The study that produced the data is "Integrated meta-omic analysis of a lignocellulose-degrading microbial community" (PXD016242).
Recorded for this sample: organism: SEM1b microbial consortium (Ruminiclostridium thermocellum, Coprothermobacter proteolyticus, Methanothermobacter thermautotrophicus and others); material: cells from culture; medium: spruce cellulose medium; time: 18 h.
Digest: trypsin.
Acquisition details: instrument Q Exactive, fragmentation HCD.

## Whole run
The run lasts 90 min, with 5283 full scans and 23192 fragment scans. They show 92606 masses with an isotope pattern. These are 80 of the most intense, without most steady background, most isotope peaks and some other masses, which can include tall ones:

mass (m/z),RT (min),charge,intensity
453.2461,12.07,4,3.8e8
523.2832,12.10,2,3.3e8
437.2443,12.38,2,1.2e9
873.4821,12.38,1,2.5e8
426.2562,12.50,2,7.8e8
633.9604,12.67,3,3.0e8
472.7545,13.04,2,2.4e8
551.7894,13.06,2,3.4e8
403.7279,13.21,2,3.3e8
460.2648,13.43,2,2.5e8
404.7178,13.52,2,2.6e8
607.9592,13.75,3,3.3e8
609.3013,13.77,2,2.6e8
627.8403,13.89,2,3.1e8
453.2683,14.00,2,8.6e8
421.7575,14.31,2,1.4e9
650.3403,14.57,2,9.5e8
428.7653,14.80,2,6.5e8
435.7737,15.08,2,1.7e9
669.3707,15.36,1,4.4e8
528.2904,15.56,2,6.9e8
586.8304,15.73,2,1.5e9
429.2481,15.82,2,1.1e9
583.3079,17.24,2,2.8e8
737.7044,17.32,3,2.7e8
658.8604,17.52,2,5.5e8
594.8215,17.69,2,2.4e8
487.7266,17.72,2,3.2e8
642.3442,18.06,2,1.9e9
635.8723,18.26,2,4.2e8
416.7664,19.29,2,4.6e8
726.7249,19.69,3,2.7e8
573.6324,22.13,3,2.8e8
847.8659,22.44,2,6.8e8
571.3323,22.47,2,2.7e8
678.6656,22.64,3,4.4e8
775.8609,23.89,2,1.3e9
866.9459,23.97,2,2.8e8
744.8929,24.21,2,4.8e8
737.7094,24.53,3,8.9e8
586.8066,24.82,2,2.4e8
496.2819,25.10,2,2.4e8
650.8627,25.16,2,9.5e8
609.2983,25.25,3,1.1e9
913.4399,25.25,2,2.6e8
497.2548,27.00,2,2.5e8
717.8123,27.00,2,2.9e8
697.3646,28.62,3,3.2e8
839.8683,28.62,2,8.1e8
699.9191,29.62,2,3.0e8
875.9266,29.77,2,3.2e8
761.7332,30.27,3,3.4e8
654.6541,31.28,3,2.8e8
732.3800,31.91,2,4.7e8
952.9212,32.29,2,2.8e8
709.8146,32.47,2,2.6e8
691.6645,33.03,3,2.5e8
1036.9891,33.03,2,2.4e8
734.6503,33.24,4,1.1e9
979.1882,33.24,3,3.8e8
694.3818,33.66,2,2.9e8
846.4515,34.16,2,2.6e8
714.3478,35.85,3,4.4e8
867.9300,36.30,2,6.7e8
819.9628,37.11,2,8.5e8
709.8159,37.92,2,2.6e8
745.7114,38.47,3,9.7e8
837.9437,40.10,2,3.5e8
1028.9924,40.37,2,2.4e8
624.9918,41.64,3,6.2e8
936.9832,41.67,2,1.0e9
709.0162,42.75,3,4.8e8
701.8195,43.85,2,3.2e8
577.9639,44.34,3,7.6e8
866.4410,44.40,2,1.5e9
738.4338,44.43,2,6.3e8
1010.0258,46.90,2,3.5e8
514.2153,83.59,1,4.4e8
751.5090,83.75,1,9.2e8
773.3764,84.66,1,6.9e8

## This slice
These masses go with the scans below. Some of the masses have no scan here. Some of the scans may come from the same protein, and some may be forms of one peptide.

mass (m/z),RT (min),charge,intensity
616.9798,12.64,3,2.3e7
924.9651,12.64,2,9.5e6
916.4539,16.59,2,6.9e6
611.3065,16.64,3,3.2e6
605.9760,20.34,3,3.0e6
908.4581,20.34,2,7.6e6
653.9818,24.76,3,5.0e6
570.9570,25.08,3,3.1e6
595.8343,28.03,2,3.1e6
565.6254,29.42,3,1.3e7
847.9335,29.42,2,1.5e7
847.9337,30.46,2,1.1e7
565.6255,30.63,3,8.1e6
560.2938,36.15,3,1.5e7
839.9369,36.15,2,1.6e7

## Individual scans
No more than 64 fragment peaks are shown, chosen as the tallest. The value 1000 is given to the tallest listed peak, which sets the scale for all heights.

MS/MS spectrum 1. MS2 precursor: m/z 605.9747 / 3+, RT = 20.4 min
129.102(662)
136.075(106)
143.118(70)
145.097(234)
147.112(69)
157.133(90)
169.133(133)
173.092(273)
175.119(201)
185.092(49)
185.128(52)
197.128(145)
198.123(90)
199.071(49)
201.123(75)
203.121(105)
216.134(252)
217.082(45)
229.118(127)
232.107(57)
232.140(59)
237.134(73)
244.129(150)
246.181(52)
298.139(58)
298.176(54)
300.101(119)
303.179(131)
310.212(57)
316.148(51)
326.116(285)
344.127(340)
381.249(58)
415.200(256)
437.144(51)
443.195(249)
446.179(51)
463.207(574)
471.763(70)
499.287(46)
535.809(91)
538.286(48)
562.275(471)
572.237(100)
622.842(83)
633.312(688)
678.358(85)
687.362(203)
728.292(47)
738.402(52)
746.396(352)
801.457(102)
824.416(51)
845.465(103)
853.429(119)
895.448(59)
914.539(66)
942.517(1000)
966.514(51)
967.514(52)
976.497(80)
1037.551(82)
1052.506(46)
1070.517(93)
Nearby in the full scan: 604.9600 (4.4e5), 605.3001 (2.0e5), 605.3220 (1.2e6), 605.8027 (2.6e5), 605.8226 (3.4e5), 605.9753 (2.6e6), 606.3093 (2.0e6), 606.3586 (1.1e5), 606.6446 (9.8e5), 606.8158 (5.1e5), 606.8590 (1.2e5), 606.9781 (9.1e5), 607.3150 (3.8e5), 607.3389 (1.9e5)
Sequence: (pyro)-QTMVESSKPVIAVC(cam)AGR - 0.99
Source protein: CobW/HypB/UreG nucleotide-binding domain-containing protein (COPRO5265_1089, B5Y9F3, Coprothermobacter proteolyticus)
Fragment assignments:
175.12: y(1)
232.14: y(2)
303.18: y(3)
463.21: y(4)
232.11: y(4)^2+
562.28: y(5)
633.31: y(6)
746.40: y(7)
845.47: y(8)
942.52: y(9)
471.76: y(9)^2+
535.81: y(10)^2+
622.84: y(12)^2+
687.36: y(13)^2+
344.13: b(3)
443.20: b(4)
572.24: b(5)
1070.52: b(10)
446.18: y(4)-NH3
678.36: y(13)-H2O^2+
326.12: b(3)-H2O
728.29: b(7)-H2O
1052.51: b(10)-H2O
185.09: a(2)
415.20: a(4)
157.13: int(IA-CO)
169.13: int(PV-CO)
185.13: int(IA)
197.13: int(PV)
198.12: int(SK-H2O)
199.07: int(ES-H2O)
201.12: int(VE-CO)
216.13: int(SK)
217.08: int(ES)
229.12: int(VE)
298.14: int(VES-H2O)
310.21: int(PVI)
316.15: int(VES)
381.25: int(PVIA)
Further peaks fit a co-eluting peptide: TAAIDSLYEVK, 2+, precursor 605.32. Ions: y(1) 147.11, b(2) 173.09, b(3) 244.13, y(2) 246.18, y(4) 538.29, y(6) 738.40, y(7) 853.43, y(8) 966.51, y(9) 1037.55

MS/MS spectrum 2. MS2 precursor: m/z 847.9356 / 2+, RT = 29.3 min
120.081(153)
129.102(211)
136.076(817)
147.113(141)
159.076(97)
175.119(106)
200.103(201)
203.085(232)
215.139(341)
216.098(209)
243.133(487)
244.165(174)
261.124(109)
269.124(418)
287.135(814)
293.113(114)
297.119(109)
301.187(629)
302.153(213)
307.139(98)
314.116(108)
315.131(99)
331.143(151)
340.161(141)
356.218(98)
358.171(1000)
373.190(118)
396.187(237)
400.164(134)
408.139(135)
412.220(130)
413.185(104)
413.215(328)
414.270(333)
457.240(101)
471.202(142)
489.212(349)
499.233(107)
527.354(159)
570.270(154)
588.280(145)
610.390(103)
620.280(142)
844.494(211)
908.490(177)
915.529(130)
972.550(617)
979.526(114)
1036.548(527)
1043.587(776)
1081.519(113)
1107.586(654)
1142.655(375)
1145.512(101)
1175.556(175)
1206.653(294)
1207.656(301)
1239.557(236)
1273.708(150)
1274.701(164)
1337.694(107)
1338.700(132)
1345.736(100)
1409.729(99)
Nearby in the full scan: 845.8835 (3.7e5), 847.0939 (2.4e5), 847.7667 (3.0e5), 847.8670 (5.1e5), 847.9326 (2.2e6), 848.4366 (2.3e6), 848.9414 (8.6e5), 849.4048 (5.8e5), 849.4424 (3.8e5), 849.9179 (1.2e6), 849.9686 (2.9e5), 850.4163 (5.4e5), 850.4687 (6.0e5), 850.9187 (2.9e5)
Sequence: ASQAMVAGASFM(ox)LLGPK - 0.99
Source protein: CobW/HypB/UreG nucleotide-binding domain-containing protein (COPRO5265_1089, B5Y9F3, Coprothermobacter proteolyticus)
Fragment assignments:
147.11: y(1)
244.17: y(2)
301.19: y(3)
414.27: y(4)
527.35: y(5)
908.49: y(8)
979.53: y(9)
1036.55: y(10)
1107.59: y(11)
1206.65: y(12)
1337.69: y(13)
159.08: b(2)
287.14: b(3)
358.17: b(4)
489.21: b(5)
588.28: b(6)
129.10: y(1)-H2O
610.39: y(6)-CH4SO
844.49: y(8)-CH4SO
915.53: y(9)-CH4SO
972.55: y(10)-CH4SO
1043.59: y(11)-CH4SO
1142.66: y(12)-CH4SO
269.12: b(3)-H2O
340.16: b(4)-H2O
471.20: b(5)-H2O
570.27: b(6)-H2O
200.10: int(QA)
203.09: int(AM)
216.10: int(SQ)
261.12: int(M(ox)L)
302.15: int(AMV)
331.14: int(QAM)
373.19: int(AMVA)
120.08: F immonium
1207.66: y(12) M+1
1338.70: y(13) M+1

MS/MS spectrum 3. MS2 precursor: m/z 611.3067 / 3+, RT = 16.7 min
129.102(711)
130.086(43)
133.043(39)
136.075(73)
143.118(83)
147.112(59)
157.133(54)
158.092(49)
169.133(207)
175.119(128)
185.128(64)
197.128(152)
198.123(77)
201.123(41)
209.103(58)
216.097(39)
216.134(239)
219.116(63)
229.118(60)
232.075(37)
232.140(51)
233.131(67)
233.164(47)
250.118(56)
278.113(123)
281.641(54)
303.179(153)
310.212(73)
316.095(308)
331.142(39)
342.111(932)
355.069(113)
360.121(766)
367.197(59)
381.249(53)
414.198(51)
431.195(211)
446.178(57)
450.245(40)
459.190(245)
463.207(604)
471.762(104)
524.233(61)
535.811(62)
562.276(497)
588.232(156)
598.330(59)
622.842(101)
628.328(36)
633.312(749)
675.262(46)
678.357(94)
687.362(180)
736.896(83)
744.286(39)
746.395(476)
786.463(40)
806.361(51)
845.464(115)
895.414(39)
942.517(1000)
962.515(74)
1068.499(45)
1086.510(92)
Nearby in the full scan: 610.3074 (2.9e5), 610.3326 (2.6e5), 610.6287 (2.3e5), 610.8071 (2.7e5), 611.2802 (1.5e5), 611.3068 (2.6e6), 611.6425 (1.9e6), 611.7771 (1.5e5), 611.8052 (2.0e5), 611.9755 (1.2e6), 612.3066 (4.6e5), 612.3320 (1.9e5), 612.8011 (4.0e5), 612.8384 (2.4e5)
Compared with scan 1, this peptide measures about 16.00 Da heavier. Shared peaks include scan 1's y(6), y(7), y(8), y(9), y(9)^2+, y(10)^2+, y(12)^2+ and y(13)^2+. Moved by the same mass: scan 1's b(3) to 360.12, b(4) to 459.19, b(5) to 588.23, b(10) to 1086.51.
Sequence: (pyro)-QTM(ox)VESSKPVIAVC(cam)AGR - 0.99
Source protein: CobW/HypB/UreG nucleotide-binding domain-containing protein (COPRO5265_1089, B5Y9F3, Coprothermobacter proteolyticus)
Fragment assignments:
175.12: y(1)
232.14: y(2)
303.18: y(3)
463.21: y(4)
562.28: y(5)
281.64: y(5)^2+
633.31: y(6)
746.40: y(7)
845.46: y(8)
942.52: y(9)
471.76: y(9)^2+
535.81: y(10)^2+
622.84: y(12)^2+
687.36: y(13)^2+
736.90: y(14)^2+
360.12: b(3)
459.19: b(4)
588.23: b(5)
675.26: b(6)
1086.51: b(10)
158.09: y(1)-NH3
446.18: y(4)-NH3
678.36: y(13)-H2O^2+
342.11: b(3)-H2O
524.23: b(5)-CH4SO
744.29: b(7)-H2O
1068.50: b(10)-H2O
431.20: a(4)
157.13: int(IA-CO)
169.13: int(PV-CO)
185.13: int(IA)
197.13: int(PV)
198.12: int(SK-H2O)
201.12: int(VE-CO)
216.13: int(SK)
229.12: int(VE)
232.08: int(C(cam)A)
310.21: int(PVI)
331.14: int(AVC(cam))
381.25: int(PVIA)
133.04: C(cam) immonium

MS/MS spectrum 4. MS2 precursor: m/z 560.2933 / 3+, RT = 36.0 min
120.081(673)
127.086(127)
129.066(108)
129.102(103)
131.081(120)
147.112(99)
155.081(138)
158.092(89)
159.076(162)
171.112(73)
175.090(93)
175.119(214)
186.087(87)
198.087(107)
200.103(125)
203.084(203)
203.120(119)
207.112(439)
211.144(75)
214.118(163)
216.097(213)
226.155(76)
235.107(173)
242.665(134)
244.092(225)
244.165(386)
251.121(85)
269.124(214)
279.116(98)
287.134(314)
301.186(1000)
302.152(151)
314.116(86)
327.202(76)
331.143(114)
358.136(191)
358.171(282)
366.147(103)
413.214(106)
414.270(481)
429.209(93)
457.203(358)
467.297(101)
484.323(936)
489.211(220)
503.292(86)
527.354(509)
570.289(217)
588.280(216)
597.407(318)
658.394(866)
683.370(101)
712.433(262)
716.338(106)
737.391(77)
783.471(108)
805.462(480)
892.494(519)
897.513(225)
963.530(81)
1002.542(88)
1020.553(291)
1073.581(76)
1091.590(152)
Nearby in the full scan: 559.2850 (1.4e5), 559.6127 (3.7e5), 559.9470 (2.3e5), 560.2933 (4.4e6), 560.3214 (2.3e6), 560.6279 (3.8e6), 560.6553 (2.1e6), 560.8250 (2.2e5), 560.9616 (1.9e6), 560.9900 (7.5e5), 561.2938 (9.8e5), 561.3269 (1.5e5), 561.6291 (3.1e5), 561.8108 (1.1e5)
Relative to scan 2, this peptide measures about 16.00 Da lighter. Recurring here: that scan's b(4), b(5), b(6), y(1), y(2), y(3), y(4) and y(5). Moved by the same mass: that scan's y(8) to 892.49, y(9) to 963.53, y(10) to 1020.55, y(11) to 1091.59.
Sequence: ASQAMVAGASFMLLGPK - 0.99
Source protein: CobW/HypB/UreG nucleotide-binding domain-containing protein (COPRO5265_1089, B5Y9F3, Coprothermobacter proteolyticus)
Fragment assignments:
147.11: y(1)
244.17: y(2)
301.19: y(3)
414.27: y(4)
527.35: y(5)
658.39: y(6)
805.46: y(7)
892.49: y(8)
963.53: y(9)
1020.55: y(10)
1091.59: y(11)
159.08: b(2)
287.13: b(3)
358.17: b(4)
489.21: b(5)
588.28: b(6)
716.34: b(8)
129.10: y(1)-H2O
226.16: y(2)-H2O
1002.54: y(10)-H2O
1073.58: y(11)-H2O
269.12: b(3)-H2O
131.08: a(2)
127.09: int(GP-CO)
129.07: int(AG)
155.08: int(GP)
171.11: int(VA)
175.09: int(AM-CO)
198.09: int(SQ-H2O)
200.10: int(QA)
203.08: int(AM)
207.11: int(SF-CO)
216.10: int(SQ)
235.11: int(SF)
251.12: int(FM-CO)
279.12: int(FM)
302.15: int(AMV)
331.14: int(QAM)
366.15: int(SFM)
120.08: F immonium
Further peaks fit a co-eluting peptide: NENVIIVNADIPLVR, 3+, precursor 560.32. Ions: y(1) 175.12, b(2) 244.09, b(3) 358.14, b(4) 457.20, y(4) 484.32, b(5) 570.29, y(5) 597.41, b(6) 683.37, y(6) 712.43, y(7) 783.47, y(8) 897.51

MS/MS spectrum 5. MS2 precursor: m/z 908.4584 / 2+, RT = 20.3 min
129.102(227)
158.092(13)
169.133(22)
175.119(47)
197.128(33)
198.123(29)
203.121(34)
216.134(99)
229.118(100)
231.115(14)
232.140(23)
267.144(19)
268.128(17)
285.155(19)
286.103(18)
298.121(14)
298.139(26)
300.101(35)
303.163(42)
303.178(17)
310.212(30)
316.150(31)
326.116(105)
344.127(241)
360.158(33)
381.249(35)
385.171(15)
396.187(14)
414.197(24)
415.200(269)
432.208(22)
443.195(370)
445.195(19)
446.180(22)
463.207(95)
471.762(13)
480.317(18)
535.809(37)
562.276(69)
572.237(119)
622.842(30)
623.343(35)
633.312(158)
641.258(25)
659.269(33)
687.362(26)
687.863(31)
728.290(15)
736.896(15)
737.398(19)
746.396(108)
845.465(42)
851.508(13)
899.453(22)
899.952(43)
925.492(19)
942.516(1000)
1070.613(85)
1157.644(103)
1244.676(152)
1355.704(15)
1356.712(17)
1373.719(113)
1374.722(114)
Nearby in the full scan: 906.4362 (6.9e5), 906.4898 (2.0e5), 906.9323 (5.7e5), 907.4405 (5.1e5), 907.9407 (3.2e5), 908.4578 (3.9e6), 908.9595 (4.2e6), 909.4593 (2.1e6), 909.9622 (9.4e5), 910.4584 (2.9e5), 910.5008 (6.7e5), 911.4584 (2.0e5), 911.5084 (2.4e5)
The same neutral mass as scan 1, in a different charge state and at about the same time. The peaks in common include that scan's y(6), y(7), y(8), y(9), y(9)^2+, y(10)^2+, y(12)^2+ and y(13)^2+.
Sequence: (pyro)-QTMVESSKPVIAVC(cam)AGR - 0.99
Source protein: CobW/HypB/UreG nucleotide-binding domain-containing protein (COPRO5265_1089, B5Y9F3, Coprothermobacter proteolyticus)
Fragment assignments:
175.12: y(1)
232.14: y(2)
303.18: y(3)
463.21: y(4)
562.28: y(5)
633.31: y(6)
746.40: y(7)
845.47: y(8)
942.52: y(9)
471.76: y(9)^2+
1070.61: y(10)
535.81: y(10)^2+
1157.64: y(11)
1244.68: y(12)
622.84: y(12)^2+
1373.72: y(13)
687.36: y(13)^2+
736.90: y(14)^2+
344.13: b(3)
443.20: b(4)
572.24: b(5)
659.27: b(6)
158.09: y(1)-NH3
445.20: y(4)-H2O
446.18: y(4)-NH3
925.49: y(9)-NH3
1355.70: y(13)-H2O
326.12: b(3)-H2O
641.26: b(6)-H2O
728.29: b(7)-H2O
415.20: a(4)
899.45: p-H2O^2+
169.13: int(PV-CO)
197.13: int(PV)
198.12: int(SK-H2O)
203.12: int(MV-CO)
216.13: int(SK)
229.12: int(VE)
231.12: int(MV)
298.14: int(VES-H2O)
310.21: int(PVI)
316.15: int(VES)
360.16: int(MVE)
381.25: int(PVIA)
432.21: int(ESSK)
480.32: int(PVIAV)
623.34: y(12)^2+ M+1
687.86: y(13)^2+ M+1
737.40: y(14)^2+ M+1
899.95: p-H2O^2+ M+1
1356.71: y(13)-H2O M+1
1374.72: y(13) M+1

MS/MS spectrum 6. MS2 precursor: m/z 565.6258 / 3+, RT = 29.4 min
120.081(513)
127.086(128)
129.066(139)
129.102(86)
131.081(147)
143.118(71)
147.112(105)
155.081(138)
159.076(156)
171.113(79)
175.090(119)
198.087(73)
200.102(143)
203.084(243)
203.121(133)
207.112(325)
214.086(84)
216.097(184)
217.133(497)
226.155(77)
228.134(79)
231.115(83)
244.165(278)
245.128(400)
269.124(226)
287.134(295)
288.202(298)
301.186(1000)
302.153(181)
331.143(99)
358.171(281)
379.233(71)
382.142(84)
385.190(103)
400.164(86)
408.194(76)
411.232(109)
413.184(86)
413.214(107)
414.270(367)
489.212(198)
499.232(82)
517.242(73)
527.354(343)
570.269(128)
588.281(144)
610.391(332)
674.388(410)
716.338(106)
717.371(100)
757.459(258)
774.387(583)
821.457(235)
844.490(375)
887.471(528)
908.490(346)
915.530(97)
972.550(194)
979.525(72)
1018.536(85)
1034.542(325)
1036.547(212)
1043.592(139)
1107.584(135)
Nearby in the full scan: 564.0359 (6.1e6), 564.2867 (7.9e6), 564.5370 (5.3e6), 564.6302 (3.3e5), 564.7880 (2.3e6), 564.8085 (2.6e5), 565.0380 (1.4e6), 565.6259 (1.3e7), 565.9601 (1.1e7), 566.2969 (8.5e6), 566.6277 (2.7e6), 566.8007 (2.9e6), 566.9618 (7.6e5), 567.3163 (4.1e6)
The same neutral mass as scan 2, at another charge and at about the same time. Recurring here: that scan's y(2), y(3), y(4), y(5), y(8), y(9), y(10) and y(11).
Sequence: ASQAMVAGASFM(ox)LLGPK - 0.99
Source protein: CobW/HypB/UreG nucleotide-binding domain-containing protein (COPRO5265_1089, B5Y9F3, Coprothermobacter proteolyticus)
Fragment assignments:
147.11: y(1)
244.17: y(2)
301.19: y(3)
414.27: y(4)
527.35: y(5)
674.39: y(6)
821.46: y(7)
411.23: y(7)^2+
908.49: y(8)
979.53: y(9)
1036.55: y(10)
1107.58: y(11)
159.08: b(2)
287.13: b(3)
358.17: b(4)
489.21: b(5)
588.28: b(6)
716.34: b(8)
129.10: y(1)-H2O
226.16: y(2)-H2O
610.39: y(6)-CH4SO
757.46: y(7)-CH4SO
379.23: y(7)-CH4SO^2+
844.49: y(8)-CH4SO
915.53: y(9)-CH4SO
972.55: y(10)-CH4SO
1018.54: y(10)-H2O
1043.59: y(11)-CH4SO
269.12: b(3)-H2O
570.27: b(6)-H2O
131.08: a(2)
127.09: int(GP-CO)
129.07: int(AG)
143.12: int(VA-CO)
155.08: int(GP)
171.11: int(VA)
175.09: int(AM-CO)
198.09: int(SQ-H2O)
200.10: int(QA)
203.08: int(AM)
203.12: int(MV-CO)
216.10: int(SQ)
228.13: int(VAG)
231.12: int(MV)
302.15: int(AMV)
331.14: int(QAM)
382.14: int(SFM(ox))
408.19: int(FM(ox)L)
120.08: F immonium

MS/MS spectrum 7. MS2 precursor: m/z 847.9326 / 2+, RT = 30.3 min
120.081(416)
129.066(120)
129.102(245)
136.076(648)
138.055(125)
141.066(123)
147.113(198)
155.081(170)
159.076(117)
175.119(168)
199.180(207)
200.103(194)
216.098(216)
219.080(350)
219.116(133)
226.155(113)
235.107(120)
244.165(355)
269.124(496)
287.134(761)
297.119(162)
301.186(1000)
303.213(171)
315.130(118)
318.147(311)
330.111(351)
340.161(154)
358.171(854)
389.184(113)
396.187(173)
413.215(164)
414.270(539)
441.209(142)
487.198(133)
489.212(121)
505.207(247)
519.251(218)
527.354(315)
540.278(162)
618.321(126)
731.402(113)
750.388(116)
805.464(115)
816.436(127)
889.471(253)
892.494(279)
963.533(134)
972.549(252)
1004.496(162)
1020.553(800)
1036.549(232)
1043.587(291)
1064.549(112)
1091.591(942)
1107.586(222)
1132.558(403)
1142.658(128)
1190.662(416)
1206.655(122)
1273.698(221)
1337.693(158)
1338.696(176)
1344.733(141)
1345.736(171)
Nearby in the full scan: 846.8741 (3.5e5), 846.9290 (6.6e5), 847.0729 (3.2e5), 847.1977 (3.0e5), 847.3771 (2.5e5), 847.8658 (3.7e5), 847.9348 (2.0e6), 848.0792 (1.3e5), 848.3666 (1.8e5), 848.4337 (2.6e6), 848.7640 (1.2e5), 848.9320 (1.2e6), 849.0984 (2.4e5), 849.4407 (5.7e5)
The same neutral mass as scan 6, at another charge. A modification may sit on another residue here, which would move the fragments between the two sites. The peaks in common include that scan's b(2), b(3), b(4), y(1), y(2), y(3), y(4) and y(5).
Sequence: ASQAM(ox)VAGASFMLLGPK - 0.99
Source protein: CobW/HypB/UreG nucleotide-binding domain-containing protein (COPRO5265_1089, B5Y9F3, Coprothermobacter proteolyticus)
Fragment assignments:
147.11: y(1)
244.17: y(2)
301.19: y(3)
414.27: y(4)
527.35: y(5)
805.46: y(7)
892.49: y(8)
963.53: y(9)
1020.55: y(10)
1091.59: y(11)
1190.66: y(12)
1337.69: y(13)
159.08: b(2)
287.13: b(3)
358.17: b(4)
505.21: b(5)
129.10: y(1)-H2O
226.16: y(2)-H2O
1273.70: y(13)-CH4SO
1344.73: y(14)-CH4SO
141.07: b(2)-H2O
269.12: b(3)-H2O
340.16: b(4)-H2O
441.21: b(5)-CH4SO
487.20: b(5)-H2O
540.28: b(6)-CH4SO
129.07: int(AG)
155.08: int(GP)
200.10: int(QA)
216.10: int(SQ)
219.08: int(AM(ox))
235.11: int(SF)
318.15: int(AM(ox)V)
389.18: int(AM(ox)VA)
120.08: F immonium
1338.70: y(13) M+1
1345.74: y(14)-CH4SO M+1
Further peaks fit a co-eluting peptide: GIHSGLNAVSGAFSIGADGTLVSGAER, 3+, precursor 848.43. Ions: y(1) 175.12, y(5) 519.25, y(6) 618.32, y(7) 731.40, b(8) 750.39, y(9) 889.47, y(10) 1004.50, b(12) 1064.55, y(12) 1132.56

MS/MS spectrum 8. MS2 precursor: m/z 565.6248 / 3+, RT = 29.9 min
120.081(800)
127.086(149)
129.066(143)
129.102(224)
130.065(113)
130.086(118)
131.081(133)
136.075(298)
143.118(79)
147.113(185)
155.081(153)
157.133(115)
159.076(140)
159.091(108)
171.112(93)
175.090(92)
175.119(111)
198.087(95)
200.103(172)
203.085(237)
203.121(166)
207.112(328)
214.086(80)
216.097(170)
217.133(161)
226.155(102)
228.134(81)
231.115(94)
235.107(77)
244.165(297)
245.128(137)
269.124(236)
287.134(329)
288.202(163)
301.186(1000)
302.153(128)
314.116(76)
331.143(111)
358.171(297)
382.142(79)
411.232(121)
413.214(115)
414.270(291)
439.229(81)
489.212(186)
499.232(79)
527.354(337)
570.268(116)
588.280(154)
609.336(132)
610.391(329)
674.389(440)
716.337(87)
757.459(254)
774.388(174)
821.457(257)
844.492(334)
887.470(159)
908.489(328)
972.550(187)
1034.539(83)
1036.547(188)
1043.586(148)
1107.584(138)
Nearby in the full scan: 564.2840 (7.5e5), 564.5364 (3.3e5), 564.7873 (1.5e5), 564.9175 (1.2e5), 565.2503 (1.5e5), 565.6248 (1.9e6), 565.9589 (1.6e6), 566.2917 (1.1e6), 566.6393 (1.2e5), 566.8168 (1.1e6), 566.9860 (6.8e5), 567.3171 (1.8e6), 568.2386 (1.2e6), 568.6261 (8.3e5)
The same neutral mass as scan 7, in a different charge state and at about the same time. A modification may sit on another residue here, which would move the fragments between the two sites. Shared peaks include that scan's b(2), b(3), b(4), y(1), y(2), y(3), y(4) and y(5).
Sequence: ASQAMVAGASFM(ox)LLGPK - 0.99
Source protein: CobW/HypB/UreG nucleotide-binding domain-containing protein (COPRO5265_1089, B5Y9F3, Coprothermobacter proteolyticus)
Fragment assignments:
147.11: y(1)
244.17: y(2)
301.19: y(3)
414.27: y(4)
527.35: y(5)
674.39: y(6)
821.46: y(7)
411.23: y(7)^2+
908.49: y(8)
1036.55: y(10)
1107.58: y(11)
159.08: b(2)
287.13: b(3)
358.17: b(4)
489.21: b(5)
588.28: b(6)
716.34: b(8)
129.10: y(1)-H2O
130.09: y(1)-NH3
226.16: y(2)-H2O
610.39: y(6)-CH4SO
757.46: y(7)-CH4SO
844.49: y(8)-CH4SO
972.55: y(10)-CH4SO
1043.59: y(11)-CH4SO
269.12: b(3)-H2O
570.27: b(6)-H2O
131.08: a(2)
127.09: int(GP-CO)
129.07: int(AG)
143.12: int(VA-CO)
155.08: int(GP)
171.11: int(VA)
175.09: int(AM-CO)
198.09: int(SQ-H2O)
200.10: int(QA)
203.09: int(AM)
203.12: int(MV-CO)
207.11: int(SF-CO)
216.10: int(SQ)
228.13: int(VAG)
231.12: int(MV)
235.11: int(SF)
302.15: int(AMV)
331.14: int(QAM)
382.14: int(SFM(ox))
120.08: F immonium

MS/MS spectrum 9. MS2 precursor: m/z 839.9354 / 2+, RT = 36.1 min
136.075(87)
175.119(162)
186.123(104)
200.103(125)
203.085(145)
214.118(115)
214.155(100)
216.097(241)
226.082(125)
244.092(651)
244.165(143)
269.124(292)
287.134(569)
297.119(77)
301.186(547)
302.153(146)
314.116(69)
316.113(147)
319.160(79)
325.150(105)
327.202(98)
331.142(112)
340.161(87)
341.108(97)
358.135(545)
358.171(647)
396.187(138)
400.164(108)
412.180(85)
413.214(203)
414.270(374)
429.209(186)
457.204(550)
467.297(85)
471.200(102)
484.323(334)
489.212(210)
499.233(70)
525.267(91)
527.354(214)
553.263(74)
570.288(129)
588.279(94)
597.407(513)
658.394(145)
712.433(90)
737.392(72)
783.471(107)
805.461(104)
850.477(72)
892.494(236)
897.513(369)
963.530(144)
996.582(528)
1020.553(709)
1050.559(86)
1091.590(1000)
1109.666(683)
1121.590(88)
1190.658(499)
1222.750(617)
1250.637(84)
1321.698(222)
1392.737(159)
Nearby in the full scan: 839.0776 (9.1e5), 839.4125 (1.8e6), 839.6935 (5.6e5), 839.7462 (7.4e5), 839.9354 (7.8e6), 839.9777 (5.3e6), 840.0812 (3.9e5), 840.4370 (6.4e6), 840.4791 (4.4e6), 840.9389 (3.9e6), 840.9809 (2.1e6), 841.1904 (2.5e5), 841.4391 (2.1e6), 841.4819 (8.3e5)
The same neutral mass as scan 4, at another charge and at about the same time. The peaks in common include that scan's y(4), y(5), y(6), y(7), y(8), y(9), y(10) and y(11).
Sequence: ASQAMVAGASFMLLGPK - 0.99
Source protein: CobW/HypB/UreG nucleotide-binding domain-containing protein (COPRO5265_1089, B5Y9F3, Coprothermobacter proteolyticus)
Fragment assignments:
244.17: y(2)
301.19: y(3)
414.27: y(4)
527.35: y(5)
658.39: y(6)
805.46: y(7)
892.49: y(8)
963.53: y(9)
1020.55: y(10)
1091.59: y(11)
1190.66: y(12)
1321.70: y(13)
1392.74: y(14)
287.13: b(3)
358.17: b(4)
489.21: b(5)
588.28: b(6)
269.12: b(3)-H2O
340.16: b(4)-H2O
471.20: b(5)-H2O
200.10: int(QA)
203.09: int(AM)
216.10: int(SQ)
302.15: int(AMV)
331.14: int(QAM)
Further peaks fit a co-eluting peptide: NENVIIVNADIPLVR, 2+, precursor 839.98. Ions: y(1) 175.12, b(2) 244.09, b(3) 358.14, b(4) 457.20, y(4) 484.32, b(5) 570.29, y(5) 597.41, y(6) 712.43, y(7) 783.47, y(8) 897.51, y(9) 996.58, y(10) 1109.67, y(11) 1222.75

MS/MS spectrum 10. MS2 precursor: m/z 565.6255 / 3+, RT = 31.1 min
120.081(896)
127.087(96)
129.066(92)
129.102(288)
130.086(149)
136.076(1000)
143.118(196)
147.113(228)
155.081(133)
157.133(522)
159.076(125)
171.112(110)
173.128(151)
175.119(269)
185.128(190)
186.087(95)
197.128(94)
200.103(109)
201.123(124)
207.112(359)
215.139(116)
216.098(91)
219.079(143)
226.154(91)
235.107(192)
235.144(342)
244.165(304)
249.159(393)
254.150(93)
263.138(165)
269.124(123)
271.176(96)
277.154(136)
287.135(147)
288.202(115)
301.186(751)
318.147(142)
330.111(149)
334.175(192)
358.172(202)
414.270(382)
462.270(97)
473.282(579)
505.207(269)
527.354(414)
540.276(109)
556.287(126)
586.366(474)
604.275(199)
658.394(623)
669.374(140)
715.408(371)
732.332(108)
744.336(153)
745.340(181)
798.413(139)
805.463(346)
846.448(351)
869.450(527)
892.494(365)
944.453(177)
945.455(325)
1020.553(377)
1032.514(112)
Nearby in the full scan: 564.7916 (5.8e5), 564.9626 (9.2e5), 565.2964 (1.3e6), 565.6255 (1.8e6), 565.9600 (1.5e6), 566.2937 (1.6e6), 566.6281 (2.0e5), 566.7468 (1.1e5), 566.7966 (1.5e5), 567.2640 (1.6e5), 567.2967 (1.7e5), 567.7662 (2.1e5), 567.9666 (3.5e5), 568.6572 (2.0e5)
The same precursor as scan 6, but 2 min later. A modification may sit on another residue here, which would move the fragments between the two sites. The peaks in common include scan 6's b(2), b(3), b(4), y(1), y(2), y(3), y(4) and y(5).
Sequence: ASQAM(ox)VAGASFMLLGPK - 0.99
Source protein: CobW/HypB/UreG nucleotide-binding domain-containing protein (COPRO5265_1089, B5Y9F3, Coprothermobacter proteolyticus)
Fragment assignments:
147.11: y(1)
244.17: y(2)
301.19: y(3)
414.27: y(4)
527.35: y(5)
658.39: y(6)
805.46: y(7)
892.49: y(8)
1020.55: y(10)
159.08: b(2)
287.14: b(3)
358.17: b(4)
505.21: b(5)
604.28: b(6)
732.33: b(8)
129.10: y(1)-H2O
130.09: y(1)-NH3
226.15: y(2)-H2O
269.12: b(3)-H2O
540.28: b(6)-CH4SO
200.10: int(AGA)
216.10: int(GAS)
318.15: int(AM(ox)V)
120.08: F immonium

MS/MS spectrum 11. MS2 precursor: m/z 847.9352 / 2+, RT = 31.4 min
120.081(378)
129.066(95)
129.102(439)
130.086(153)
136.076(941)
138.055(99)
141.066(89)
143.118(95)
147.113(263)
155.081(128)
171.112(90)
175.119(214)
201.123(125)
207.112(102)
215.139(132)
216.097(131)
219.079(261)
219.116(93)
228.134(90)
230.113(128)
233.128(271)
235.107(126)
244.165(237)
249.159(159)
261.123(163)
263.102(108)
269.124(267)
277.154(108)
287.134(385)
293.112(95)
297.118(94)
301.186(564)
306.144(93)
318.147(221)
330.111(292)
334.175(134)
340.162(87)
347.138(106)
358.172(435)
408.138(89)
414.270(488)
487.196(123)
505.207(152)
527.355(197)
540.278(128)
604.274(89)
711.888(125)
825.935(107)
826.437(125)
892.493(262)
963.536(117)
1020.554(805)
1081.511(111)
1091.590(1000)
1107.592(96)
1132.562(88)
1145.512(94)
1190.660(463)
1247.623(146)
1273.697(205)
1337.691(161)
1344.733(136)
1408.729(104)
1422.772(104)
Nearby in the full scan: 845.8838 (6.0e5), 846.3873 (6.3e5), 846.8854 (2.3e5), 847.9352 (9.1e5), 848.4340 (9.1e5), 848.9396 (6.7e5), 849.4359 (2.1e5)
The same neutral mass as scan 6, in a different charge state, but 2 min later. A modification may sit on another residue here, which would move the fragments between the two sites. Recurring here: scan 6's b(3), b(4), y(1), y(2), y(3), y(4) and y(5).
Sequence: ASQAM(ox)VAGASFMLLGPK - 0.99
Source protein: CobW/HypB/UreG nucleotide-binding domain-containing protein (COPRO5265_1089, B5Y9F3, Coprothermobacter proteolyticus)
Fragment assignments:
147.11: y(1)
244.17: y(2)
301.19: y(3)
414.27: y(4)
527.36: y(5)
892.49: y(8)
963.54: y(9)
1020.55: y(10)
1091.59: y(11)
1190.66: y(12)
1337.69: y(13)
1408.73: y(14)
287.13: b(3)
358.17: b(4)
505.21: b(5)
604.27: b(6)
129.10: y(1)-H2O
130.09: y(1)-NH3
1273.70: y(13)-CH4SO
1344.73: y(14)-CH4SO
141.07: b(2)-H2O
269.12: b(3)-H2O
340.16: b(4)-H2O
487.20: b(5)-H2O
540.28: b(6)-CH4SO
129.07: int(AG)
143.12: int(VA-CO)
155.08: int(GP)
171.11: int(VA)
207.11: int(SF-CO)
216.10: int(SQ)
219.08: int(AM(ox))
228.13: int(VAG)
235.11: int(SF)
306.14: int(ASF)
318.15: int(AM(ox)V)
347.14: int(QAM(ox))
120.08: F immonium

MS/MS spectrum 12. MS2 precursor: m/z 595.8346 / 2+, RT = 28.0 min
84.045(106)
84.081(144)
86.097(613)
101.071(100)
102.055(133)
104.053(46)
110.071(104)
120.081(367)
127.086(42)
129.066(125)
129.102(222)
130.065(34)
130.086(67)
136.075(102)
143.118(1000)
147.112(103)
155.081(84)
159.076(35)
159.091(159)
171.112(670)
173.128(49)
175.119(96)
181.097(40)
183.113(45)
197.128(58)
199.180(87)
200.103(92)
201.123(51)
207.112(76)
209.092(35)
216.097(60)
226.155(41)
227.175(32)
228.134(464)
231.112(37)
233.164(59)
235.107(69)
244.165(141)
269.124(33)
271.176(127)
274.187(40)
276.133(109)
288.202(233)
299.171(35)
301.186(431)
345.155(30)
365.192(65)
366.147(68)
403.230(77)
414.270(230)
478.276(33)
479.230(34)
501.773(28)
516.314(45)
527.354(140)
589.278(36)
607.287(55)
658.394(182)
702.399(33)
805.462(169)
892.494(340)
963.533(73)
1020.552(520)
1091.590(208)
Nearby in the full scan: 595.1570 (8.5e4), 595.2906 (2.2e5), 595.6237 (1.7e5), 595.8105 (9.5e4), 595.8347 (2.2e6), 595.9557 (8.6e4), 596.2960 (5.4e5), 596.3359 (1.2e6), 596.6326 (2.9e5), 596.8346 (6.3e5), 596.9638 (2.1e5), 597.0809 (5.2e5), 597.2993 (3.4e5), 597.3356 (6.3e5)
Compared with scan 9, the neutral mass is about 488.20 Da lighter. The peaks in common include scan 9's y(4), y(5), y(6), y(7), y(8), y(9), y(10) and y(11).
Sequence: VAGASFMLLGPK - 0.99
Source protein: CobW/HypB/UreG nucleotide-binding domain-containing protein (COPRO5265_1089, B5Y9F3, Coprothermobacter proteolyticus)
Fragment assignments:
147.11: y(1)
244.17: y(2)
301.19: y(3)
414.27: y(4)
527.35: y(5)
658.39: y(6)
805.46: y(7)
892.49: y(8)
963.53: y(9)
1020.55: y(10)
1091.59: y(11)
171.11: b(2)
228.13: b(3)
299.17: b(4)
129.10: y(1)-H2O
130.09: y(1)-NH3
226.16: y(2)-H2O
501.77: y(10)-H2O^2+
143.12: a(2)
271.18: a(4)
101.07: int(AG-CO)
127.09: int(GP-CO)
129.07: int(AG)
155.08: int(GP)
159.08: int(AS)
199.18: int(LL-CO)
200.10: int(AGA)
207.11: int(SF-CO)
216.10: int(GAS)
227.18: int(LL)
235.11: int(SF)
366.15: int(SFM)
479.23: int(SFML)
84.08: K-NH3 immonium
86.10: L/I immonium
104.05: M immonium
120.08: F immonium

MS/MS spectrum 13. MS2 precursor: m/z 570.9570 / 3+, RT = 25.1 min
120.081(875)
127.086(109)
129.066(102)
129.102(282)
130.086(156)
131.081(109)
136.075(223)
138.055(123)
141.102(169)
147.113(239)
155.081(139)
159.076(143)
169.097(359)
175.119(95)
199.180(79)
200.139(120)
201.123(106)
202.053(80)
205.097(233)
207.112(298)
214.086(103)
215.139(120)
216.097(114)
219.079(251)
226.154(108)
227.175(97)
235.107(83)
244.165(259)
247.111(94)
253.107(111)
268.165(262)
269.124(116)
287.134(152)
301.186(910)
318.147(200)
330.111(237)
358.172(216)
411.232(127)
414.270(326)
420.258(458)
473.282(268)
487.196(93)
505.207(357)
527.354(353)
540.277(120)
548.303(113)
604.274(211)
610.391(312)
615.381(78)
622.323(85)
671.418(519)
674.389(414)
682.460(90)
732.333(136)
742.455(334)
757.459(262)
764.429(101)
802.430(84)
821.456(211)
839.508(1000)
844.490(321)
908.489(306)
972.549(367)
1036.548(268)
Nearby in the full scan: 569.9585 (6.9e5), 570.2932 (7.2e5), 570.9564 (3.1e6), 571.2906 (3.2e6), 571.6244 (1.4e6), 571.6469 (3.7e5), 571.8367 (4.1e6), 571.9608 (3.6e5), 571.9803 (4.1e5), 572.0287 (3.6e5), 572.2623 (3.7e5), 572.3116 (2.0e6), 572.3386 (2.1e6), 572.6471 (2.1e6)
Compared with scan 2, this peptide measures about 15.99 Da heavier. Recurring here: scan 2's b(4), y(1), y(2), y(3), y(4), y(5), y(8) and y(10). Shifted by that mass: scan 2's b(5) to 505.21, b(6) to 604.27.
Sequence: ASQAM(ox)VAGASFM(ox)LLGPK - 0.99
Source protein: CobW/HypB/UreG nucleotide-binding domain-containing protein (COPRO5265_1089, B5Y9F3, Coprothermobacter proteolyticus)
Fragment assignments:
147.11: y(1)
244.17: y(2)
301.19: y(3)
414.27: y(4)
527.35: y(5)
674.39: y(6)
821.46: y(7)
411.23: y(7)^2+
908.49: y(8)
1036.55: y(10)
159.08: b(2)
287.13: b(3)
358.17: b(4)
505.21: b(5)
604.27: b(6)
732.33: b(8)
129.10: y(1)-H2O
130.09: y(1)-NH3
226.15: y(2)-H2O
610.39: y(6)-CH4SO
757.46: y(7)-CH4SO
844.49: y(8)-CH4SO
972.55: y(10)-CH4SO
269.12: b(3)-H2O
487.20: b(5)-H2O
540.28: b(6)-CH4SO
131.08: a(2)
127.09: int(GP-CO)
129.07: int(AG)
155.08: int(GP)
199.18: int(LL-CO)
207.11: int(SF-CO)
216.10: int(SQ)
219.08: int(AM(ox))
227.18: int(LL)
235.11: int(SF)
247.11: int(M(ox)V)
268.17: int(LGP)
318.15: int(AM(ox)V)
120.08: F immonium

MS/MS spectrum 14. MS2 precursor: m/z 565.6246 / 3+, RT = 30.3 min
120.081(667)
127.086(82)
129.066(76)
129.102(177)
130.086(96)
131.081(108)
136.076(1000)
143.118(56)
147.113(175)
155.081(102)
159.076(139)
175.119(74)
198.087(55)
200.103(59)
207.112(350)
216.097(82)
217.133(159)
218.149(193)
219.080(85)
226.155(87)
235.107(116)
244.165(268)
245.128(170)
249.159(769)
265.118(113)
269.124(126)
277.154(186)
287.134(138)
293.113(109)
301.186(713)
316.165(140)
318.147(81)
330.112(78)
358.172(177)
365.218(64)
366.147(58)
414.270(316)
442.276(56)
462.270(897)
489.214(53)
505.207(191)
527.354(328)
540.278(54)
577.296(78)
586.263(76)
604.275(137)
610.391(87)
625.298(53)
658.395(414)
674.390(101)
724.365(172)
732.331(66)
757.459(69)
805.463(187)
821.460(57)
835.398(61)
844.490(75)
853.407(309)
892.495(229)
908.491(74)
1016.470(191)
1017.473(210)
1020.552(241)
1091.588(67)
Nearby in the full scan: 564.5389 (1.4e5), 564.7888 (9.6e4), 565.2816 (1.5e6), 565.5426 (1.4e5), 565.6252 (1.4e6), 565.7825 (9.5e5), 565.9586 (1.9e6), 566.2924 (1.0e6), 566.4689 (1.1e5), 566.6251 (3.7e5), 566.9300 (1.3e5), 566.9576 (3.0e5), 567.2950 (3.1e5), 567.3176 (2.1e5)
Same precursor as scan 8 and at about the same time. A modification may sit on another residue here, which would move the fragments between the two sites. Shared peaks include that scan's b(2), b(3), b(4), y(1), y(2), y(3), y(4) and y(5).
Sequence: ASQAM(ox)VAGASFMLLGPK - 0.99
Source protein: CobW/HypB/UreG nucleotide-binding domain-containing protein (COPRO5265_1089, B5Y9F3, Coprothermobacter proteolyticus)
Fragment assignments:
147.11: y(1)
244.17: y(2)
301.19: y(3)
414.27: y(4)
527.35: y(5)
658.40: y(6)
805.46: y(7)
892.50: y(8)
1020.55: y(10)
1091.59: y(11)
159.08: b(2)
287.13: b(3)
358.17: b(4)
505.21: b(5)
604.28: b(6)
732.33: b(8)
129.10: y(1)-H2O
130.09: y(1)-NH3
226.16: y(2)-H2O
269.12: b(3)-H2O
540.28: b(6)-CH4SO
586.26: b(6)-H2O
131.08: a(2)
127.09: int(GP-CO)
129.07: int(AG)
155.08: int(GP)
198.09: int(SQ-H2O)
200.10: int(QA)
207.11: int(SF-CO)
216.10: int(SQ)
219.08: int(AM(ox))
235.11: int(SF)
318.15: int(AM(ox)V)
366.15: int(SFM)
120.08: F immonium

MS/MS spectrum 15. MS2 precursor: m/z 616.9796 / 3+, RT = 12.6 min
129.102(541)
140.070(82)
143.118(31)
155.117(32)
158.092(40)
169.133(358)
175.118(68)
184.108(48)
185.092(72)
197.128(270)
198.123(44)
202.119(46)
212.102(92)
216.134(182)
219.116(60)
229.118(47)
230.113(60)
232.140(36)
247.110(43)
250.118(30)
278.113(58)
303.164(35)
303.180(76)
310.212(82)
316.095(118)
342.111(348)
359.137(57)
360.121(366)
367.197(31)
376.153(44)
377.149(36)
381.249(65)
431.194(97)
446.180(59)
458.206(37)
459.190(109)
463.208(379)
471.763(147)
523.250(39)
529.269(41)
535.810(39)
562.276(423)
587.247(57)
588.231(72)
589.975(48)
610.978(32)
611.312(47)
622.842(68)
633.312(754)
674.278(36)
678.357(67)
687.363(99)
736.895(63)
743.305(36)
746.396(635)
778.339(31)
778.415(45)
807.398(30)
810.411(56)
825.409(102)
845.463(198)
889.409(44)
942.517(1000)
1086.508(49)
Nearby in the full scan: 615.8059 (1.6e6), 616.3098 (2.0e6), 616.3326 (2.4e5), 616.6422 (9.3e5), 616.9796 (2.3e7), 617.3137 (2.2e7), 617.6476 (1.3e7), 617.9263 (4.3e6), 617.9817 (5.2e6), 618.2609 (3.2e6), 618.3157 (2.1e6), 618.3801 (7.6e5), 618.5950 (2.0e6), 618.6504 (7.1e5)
Compared with scan 3, the neutral mass is about 17.02 Da heavier. The peaks in common include scan 3's y(7), y(8), y(9), y(9)^2+, y(10)^2+, y(12)^2+, y(13)^2+ and y(14)^2+. Shifted by that mass: that scan's b(3) to 377.15.
Sequence: QTM(ox)VESSKPVIAVC(cam)AGR - 0.99
Source protein: CobW/HypB/UreG nucleotide-binding domain-containing protein (COPRO5265_1089, B5Y9F3, Coprothermobacter proteolyticus)
Fragment assignments:
175.12: y(1)
232.14: y(2)
303.18: y(3)
463.21: y(4)
562.28: y(5)
633.31: y(6)
746.40: y(7)
845.46: y(8)
942.52: y(9)
471.76: y(9)^2+
535.81: y(10)^2+
622.84: y(12)^2+
687.36: y(13)^2+
736.90: y(14)^2+
810.41: y(15)^2+
230.11: b(2)
377.15: b(3)
158.09: y(1)-NH3
446.18: y(4)-NH3
678.36: y(13)-H2O^2+
778.42: y(15)-CH4SO^2+
212.10: b(2)-H2O
359.14: b(3)-H2O
360.12: b(3)-NH3
458.21: b(4)-H2O
459.19: b(4)-NH3
587.25: b(5)-H2O
588.23: b(5)-NH3
674.28: b(6)-H2O
889.41: b(8)-H2O
1086.51: b(10)-NH3
202.12: a(2)
610.98: p-H2O^3+
169.13: int(PV-CO)
197.13: int(PV)
198.12: int(SK-H2O)
216.13: int(SK)
219.12: int(M(ox)V-CO)
229.12: int(VE)
247.11: int(M(ox)V)
303.16: int(SSK)
310.21: int(PVI)
376.15: int(M(ox)VE)
381.25: int(PVIA)
611.31: p-H2O^3+ M+1

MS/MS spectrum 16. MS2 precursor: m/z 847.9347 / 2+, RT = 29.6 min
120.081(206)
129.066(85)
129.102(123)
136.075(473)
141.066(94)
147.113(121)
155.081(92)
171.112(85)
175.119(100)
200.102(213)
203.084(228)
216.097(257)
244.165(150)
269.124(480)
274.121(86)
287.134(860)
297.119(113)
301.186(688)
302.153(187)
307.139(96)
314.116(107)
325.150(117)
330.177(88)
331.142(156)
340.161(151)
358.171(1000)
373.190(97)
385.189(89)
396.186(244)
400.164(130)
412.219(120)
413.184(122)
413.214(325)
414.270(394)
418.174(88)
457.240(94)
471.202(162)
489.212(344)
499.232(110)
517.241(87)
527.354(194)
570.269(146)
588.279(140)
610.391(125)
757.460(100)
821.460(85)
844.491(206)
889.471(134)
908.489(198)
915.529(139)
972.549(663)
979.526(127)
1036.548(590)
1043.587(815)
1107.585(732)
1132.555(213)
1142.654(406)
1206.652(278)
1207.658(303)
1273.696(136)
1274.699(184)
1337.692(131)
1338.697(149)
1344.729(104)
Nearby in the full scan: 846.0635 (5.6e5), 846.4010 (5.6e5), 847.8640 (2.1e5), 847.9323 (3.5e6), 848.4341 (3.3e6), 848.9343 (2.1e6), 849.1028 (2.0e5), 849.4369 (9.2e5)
The same neutral mass as scan 10, at another charge, but 2 min earlier. A modification may sit on another residue here, which would move the fragments between the two sites. Recurring here: that scan's b(3), b(4), y(1), y(2), y(3), y(4) and y(5).
Sequence: ASQAMVAGASFM(ox)LLGPK - 0.99
Source protein: CobW/HypB/UreG nucleotide-binding domain-containing protein (COPRO5265_1089, B5Y9F3, Coprothermobacter proteolyticus)
Fragment assignments:
147.11: y(1)
244.17: y(2)
301.19: y(3)
414.27: y(4)
527.35: y(5)
821.46: y(7)
908.49: y(8)
979.53: y(9)
1036.55: y(10)
1107.59: y(11)
1206.65: y(12)
1337.69: y(13)
287.13: b(3)
358.17: b(4)
489.21: b(5)
588.28: b(6)
129.10: y(1)-H2O
610.39: y(6)-CH4SO
757.46: y(7)-CH4SO
844.49: y(8)-CH4SO
915.53: y(9)-CH4SO
972.55: y(10)-CH4SO
1043.59: y(11)-CH4SO
1142.65: y(12)-CH4SO
1273.70: y(13)-CH4SO
1344.73: y(14)-CH4SO
141.07: b(2)-H2O
269.12: b(3)-H2O
340.16: b(4)-H2O
471.20: b(5)-H2O
570.27: b(6)-H2O
330.18: a(4)
129.07: int(AG)
155.08: int(GP)
171.11: int(VA)
200.10: int(QA)
203.08: int(AM)
216.10: int(SQ)
302.15: int(AMV)
331.14: int(QAM)
373.19: int(AMVA)
418.17: int(SQAM)
120.08: F immonium
1207.66: y(12) M+1
1274.70: y(13)-CH4SO M+1
1338.70: y(13) M+1

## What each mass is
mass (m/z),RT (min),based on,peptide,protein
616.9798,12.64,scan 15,QTM(ox)VESSKPVIAVC(cam)AGR,CobW/HypB/UreG nucleotide-binding domain-containing protein (B5Y9F3)
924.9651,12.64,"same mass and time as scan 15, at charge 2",QTM(ox)VESSKPVIAVC(cam)AGR,CobW/HypB/UreG nucleotide-binding domain-containing protein (B5Y9F3)
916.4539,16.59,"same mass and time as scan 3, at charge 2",(pyro)-QTM(ox)VESSKPVIAVC(cam)AGR,CobW/HypB/UreG nucleotide-binding domain-containing protein (B5Y9F3)
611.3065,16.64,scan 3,(pyro)-QTM(ox)VESSKPVIAVC(cam)AGR,CobW/HypB/UreG nucleotide-binding domain-containing protein (B5Y9F3)
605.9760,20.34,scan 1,(pyro)-QTMVESSKPVIAVC(cam)AGR,CobW/HypB/UreG nucleotide-binding domain-containing protein (B5Y9F3)
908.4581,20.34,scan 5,(pyro)-QTMVESSKPVIAVC(cam)AGR,CobW/HypB/UreG nucleotide-binding domain-containing protein (B5Y9F3)
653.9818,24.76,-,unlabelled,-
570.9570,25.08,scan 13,ASQAM(ox)VAGASFM(ox)LLGPK,CobW/HypB/UreG nucleotide-binding domain-containing protein (B5Y9F3)
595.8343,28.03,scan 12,VAGASFMLLGPK,CobW/HypB/UreG nucleotide-binding domain-containing protein (B5Y9F3)
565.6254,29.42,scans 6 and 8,ASQAMVAGASFM(ox)LLGPK,CobW/HypB/UreG nucleotide-binding domain-containing protein (B5Y9F3)
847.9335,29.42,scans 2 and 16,ASQAMVAGASFM(ox)LLGPK,CobW/HypB/UreG nucleotide-binding domain-containing protein (B5Y9F3)
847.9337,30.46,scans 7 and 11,ASQAM(ox)VAGASFMLLGPK,CobW/HypB/UreG nucleotide-binding domain-containing protein (B5Y9F3)
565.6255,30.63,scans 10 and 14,ASQAM(ox)VAGASFMLLGPK,CobW/HypB/UreG nucleotide-binding domain-containing protein (B5Y9F3)
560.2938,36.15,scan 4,ASQAMVAGASFMLLGPK,CobW/HypB/UreG nucleotide-binding domain-containing protein (B5Y9F3)
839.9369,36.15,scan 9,ASQAMVAGASFMLLGPK,CobW/HypB/UreG nucleotide-binding domain-containing protein (B5Y9F3)

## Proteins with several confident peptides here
- Scans 1, 2, 3, 4, 5, 6, 7, 8, 9, 10, 11, 12, 13, 14, 15 and 16: 3 peptides of CobW/HypB/UreG nucleotide-binding domain-containing protein (COPRO5265_1089, B5Y9F3, Coprothermobacter proteolyticus). These scans cover residues 95-128 of its 438 residues.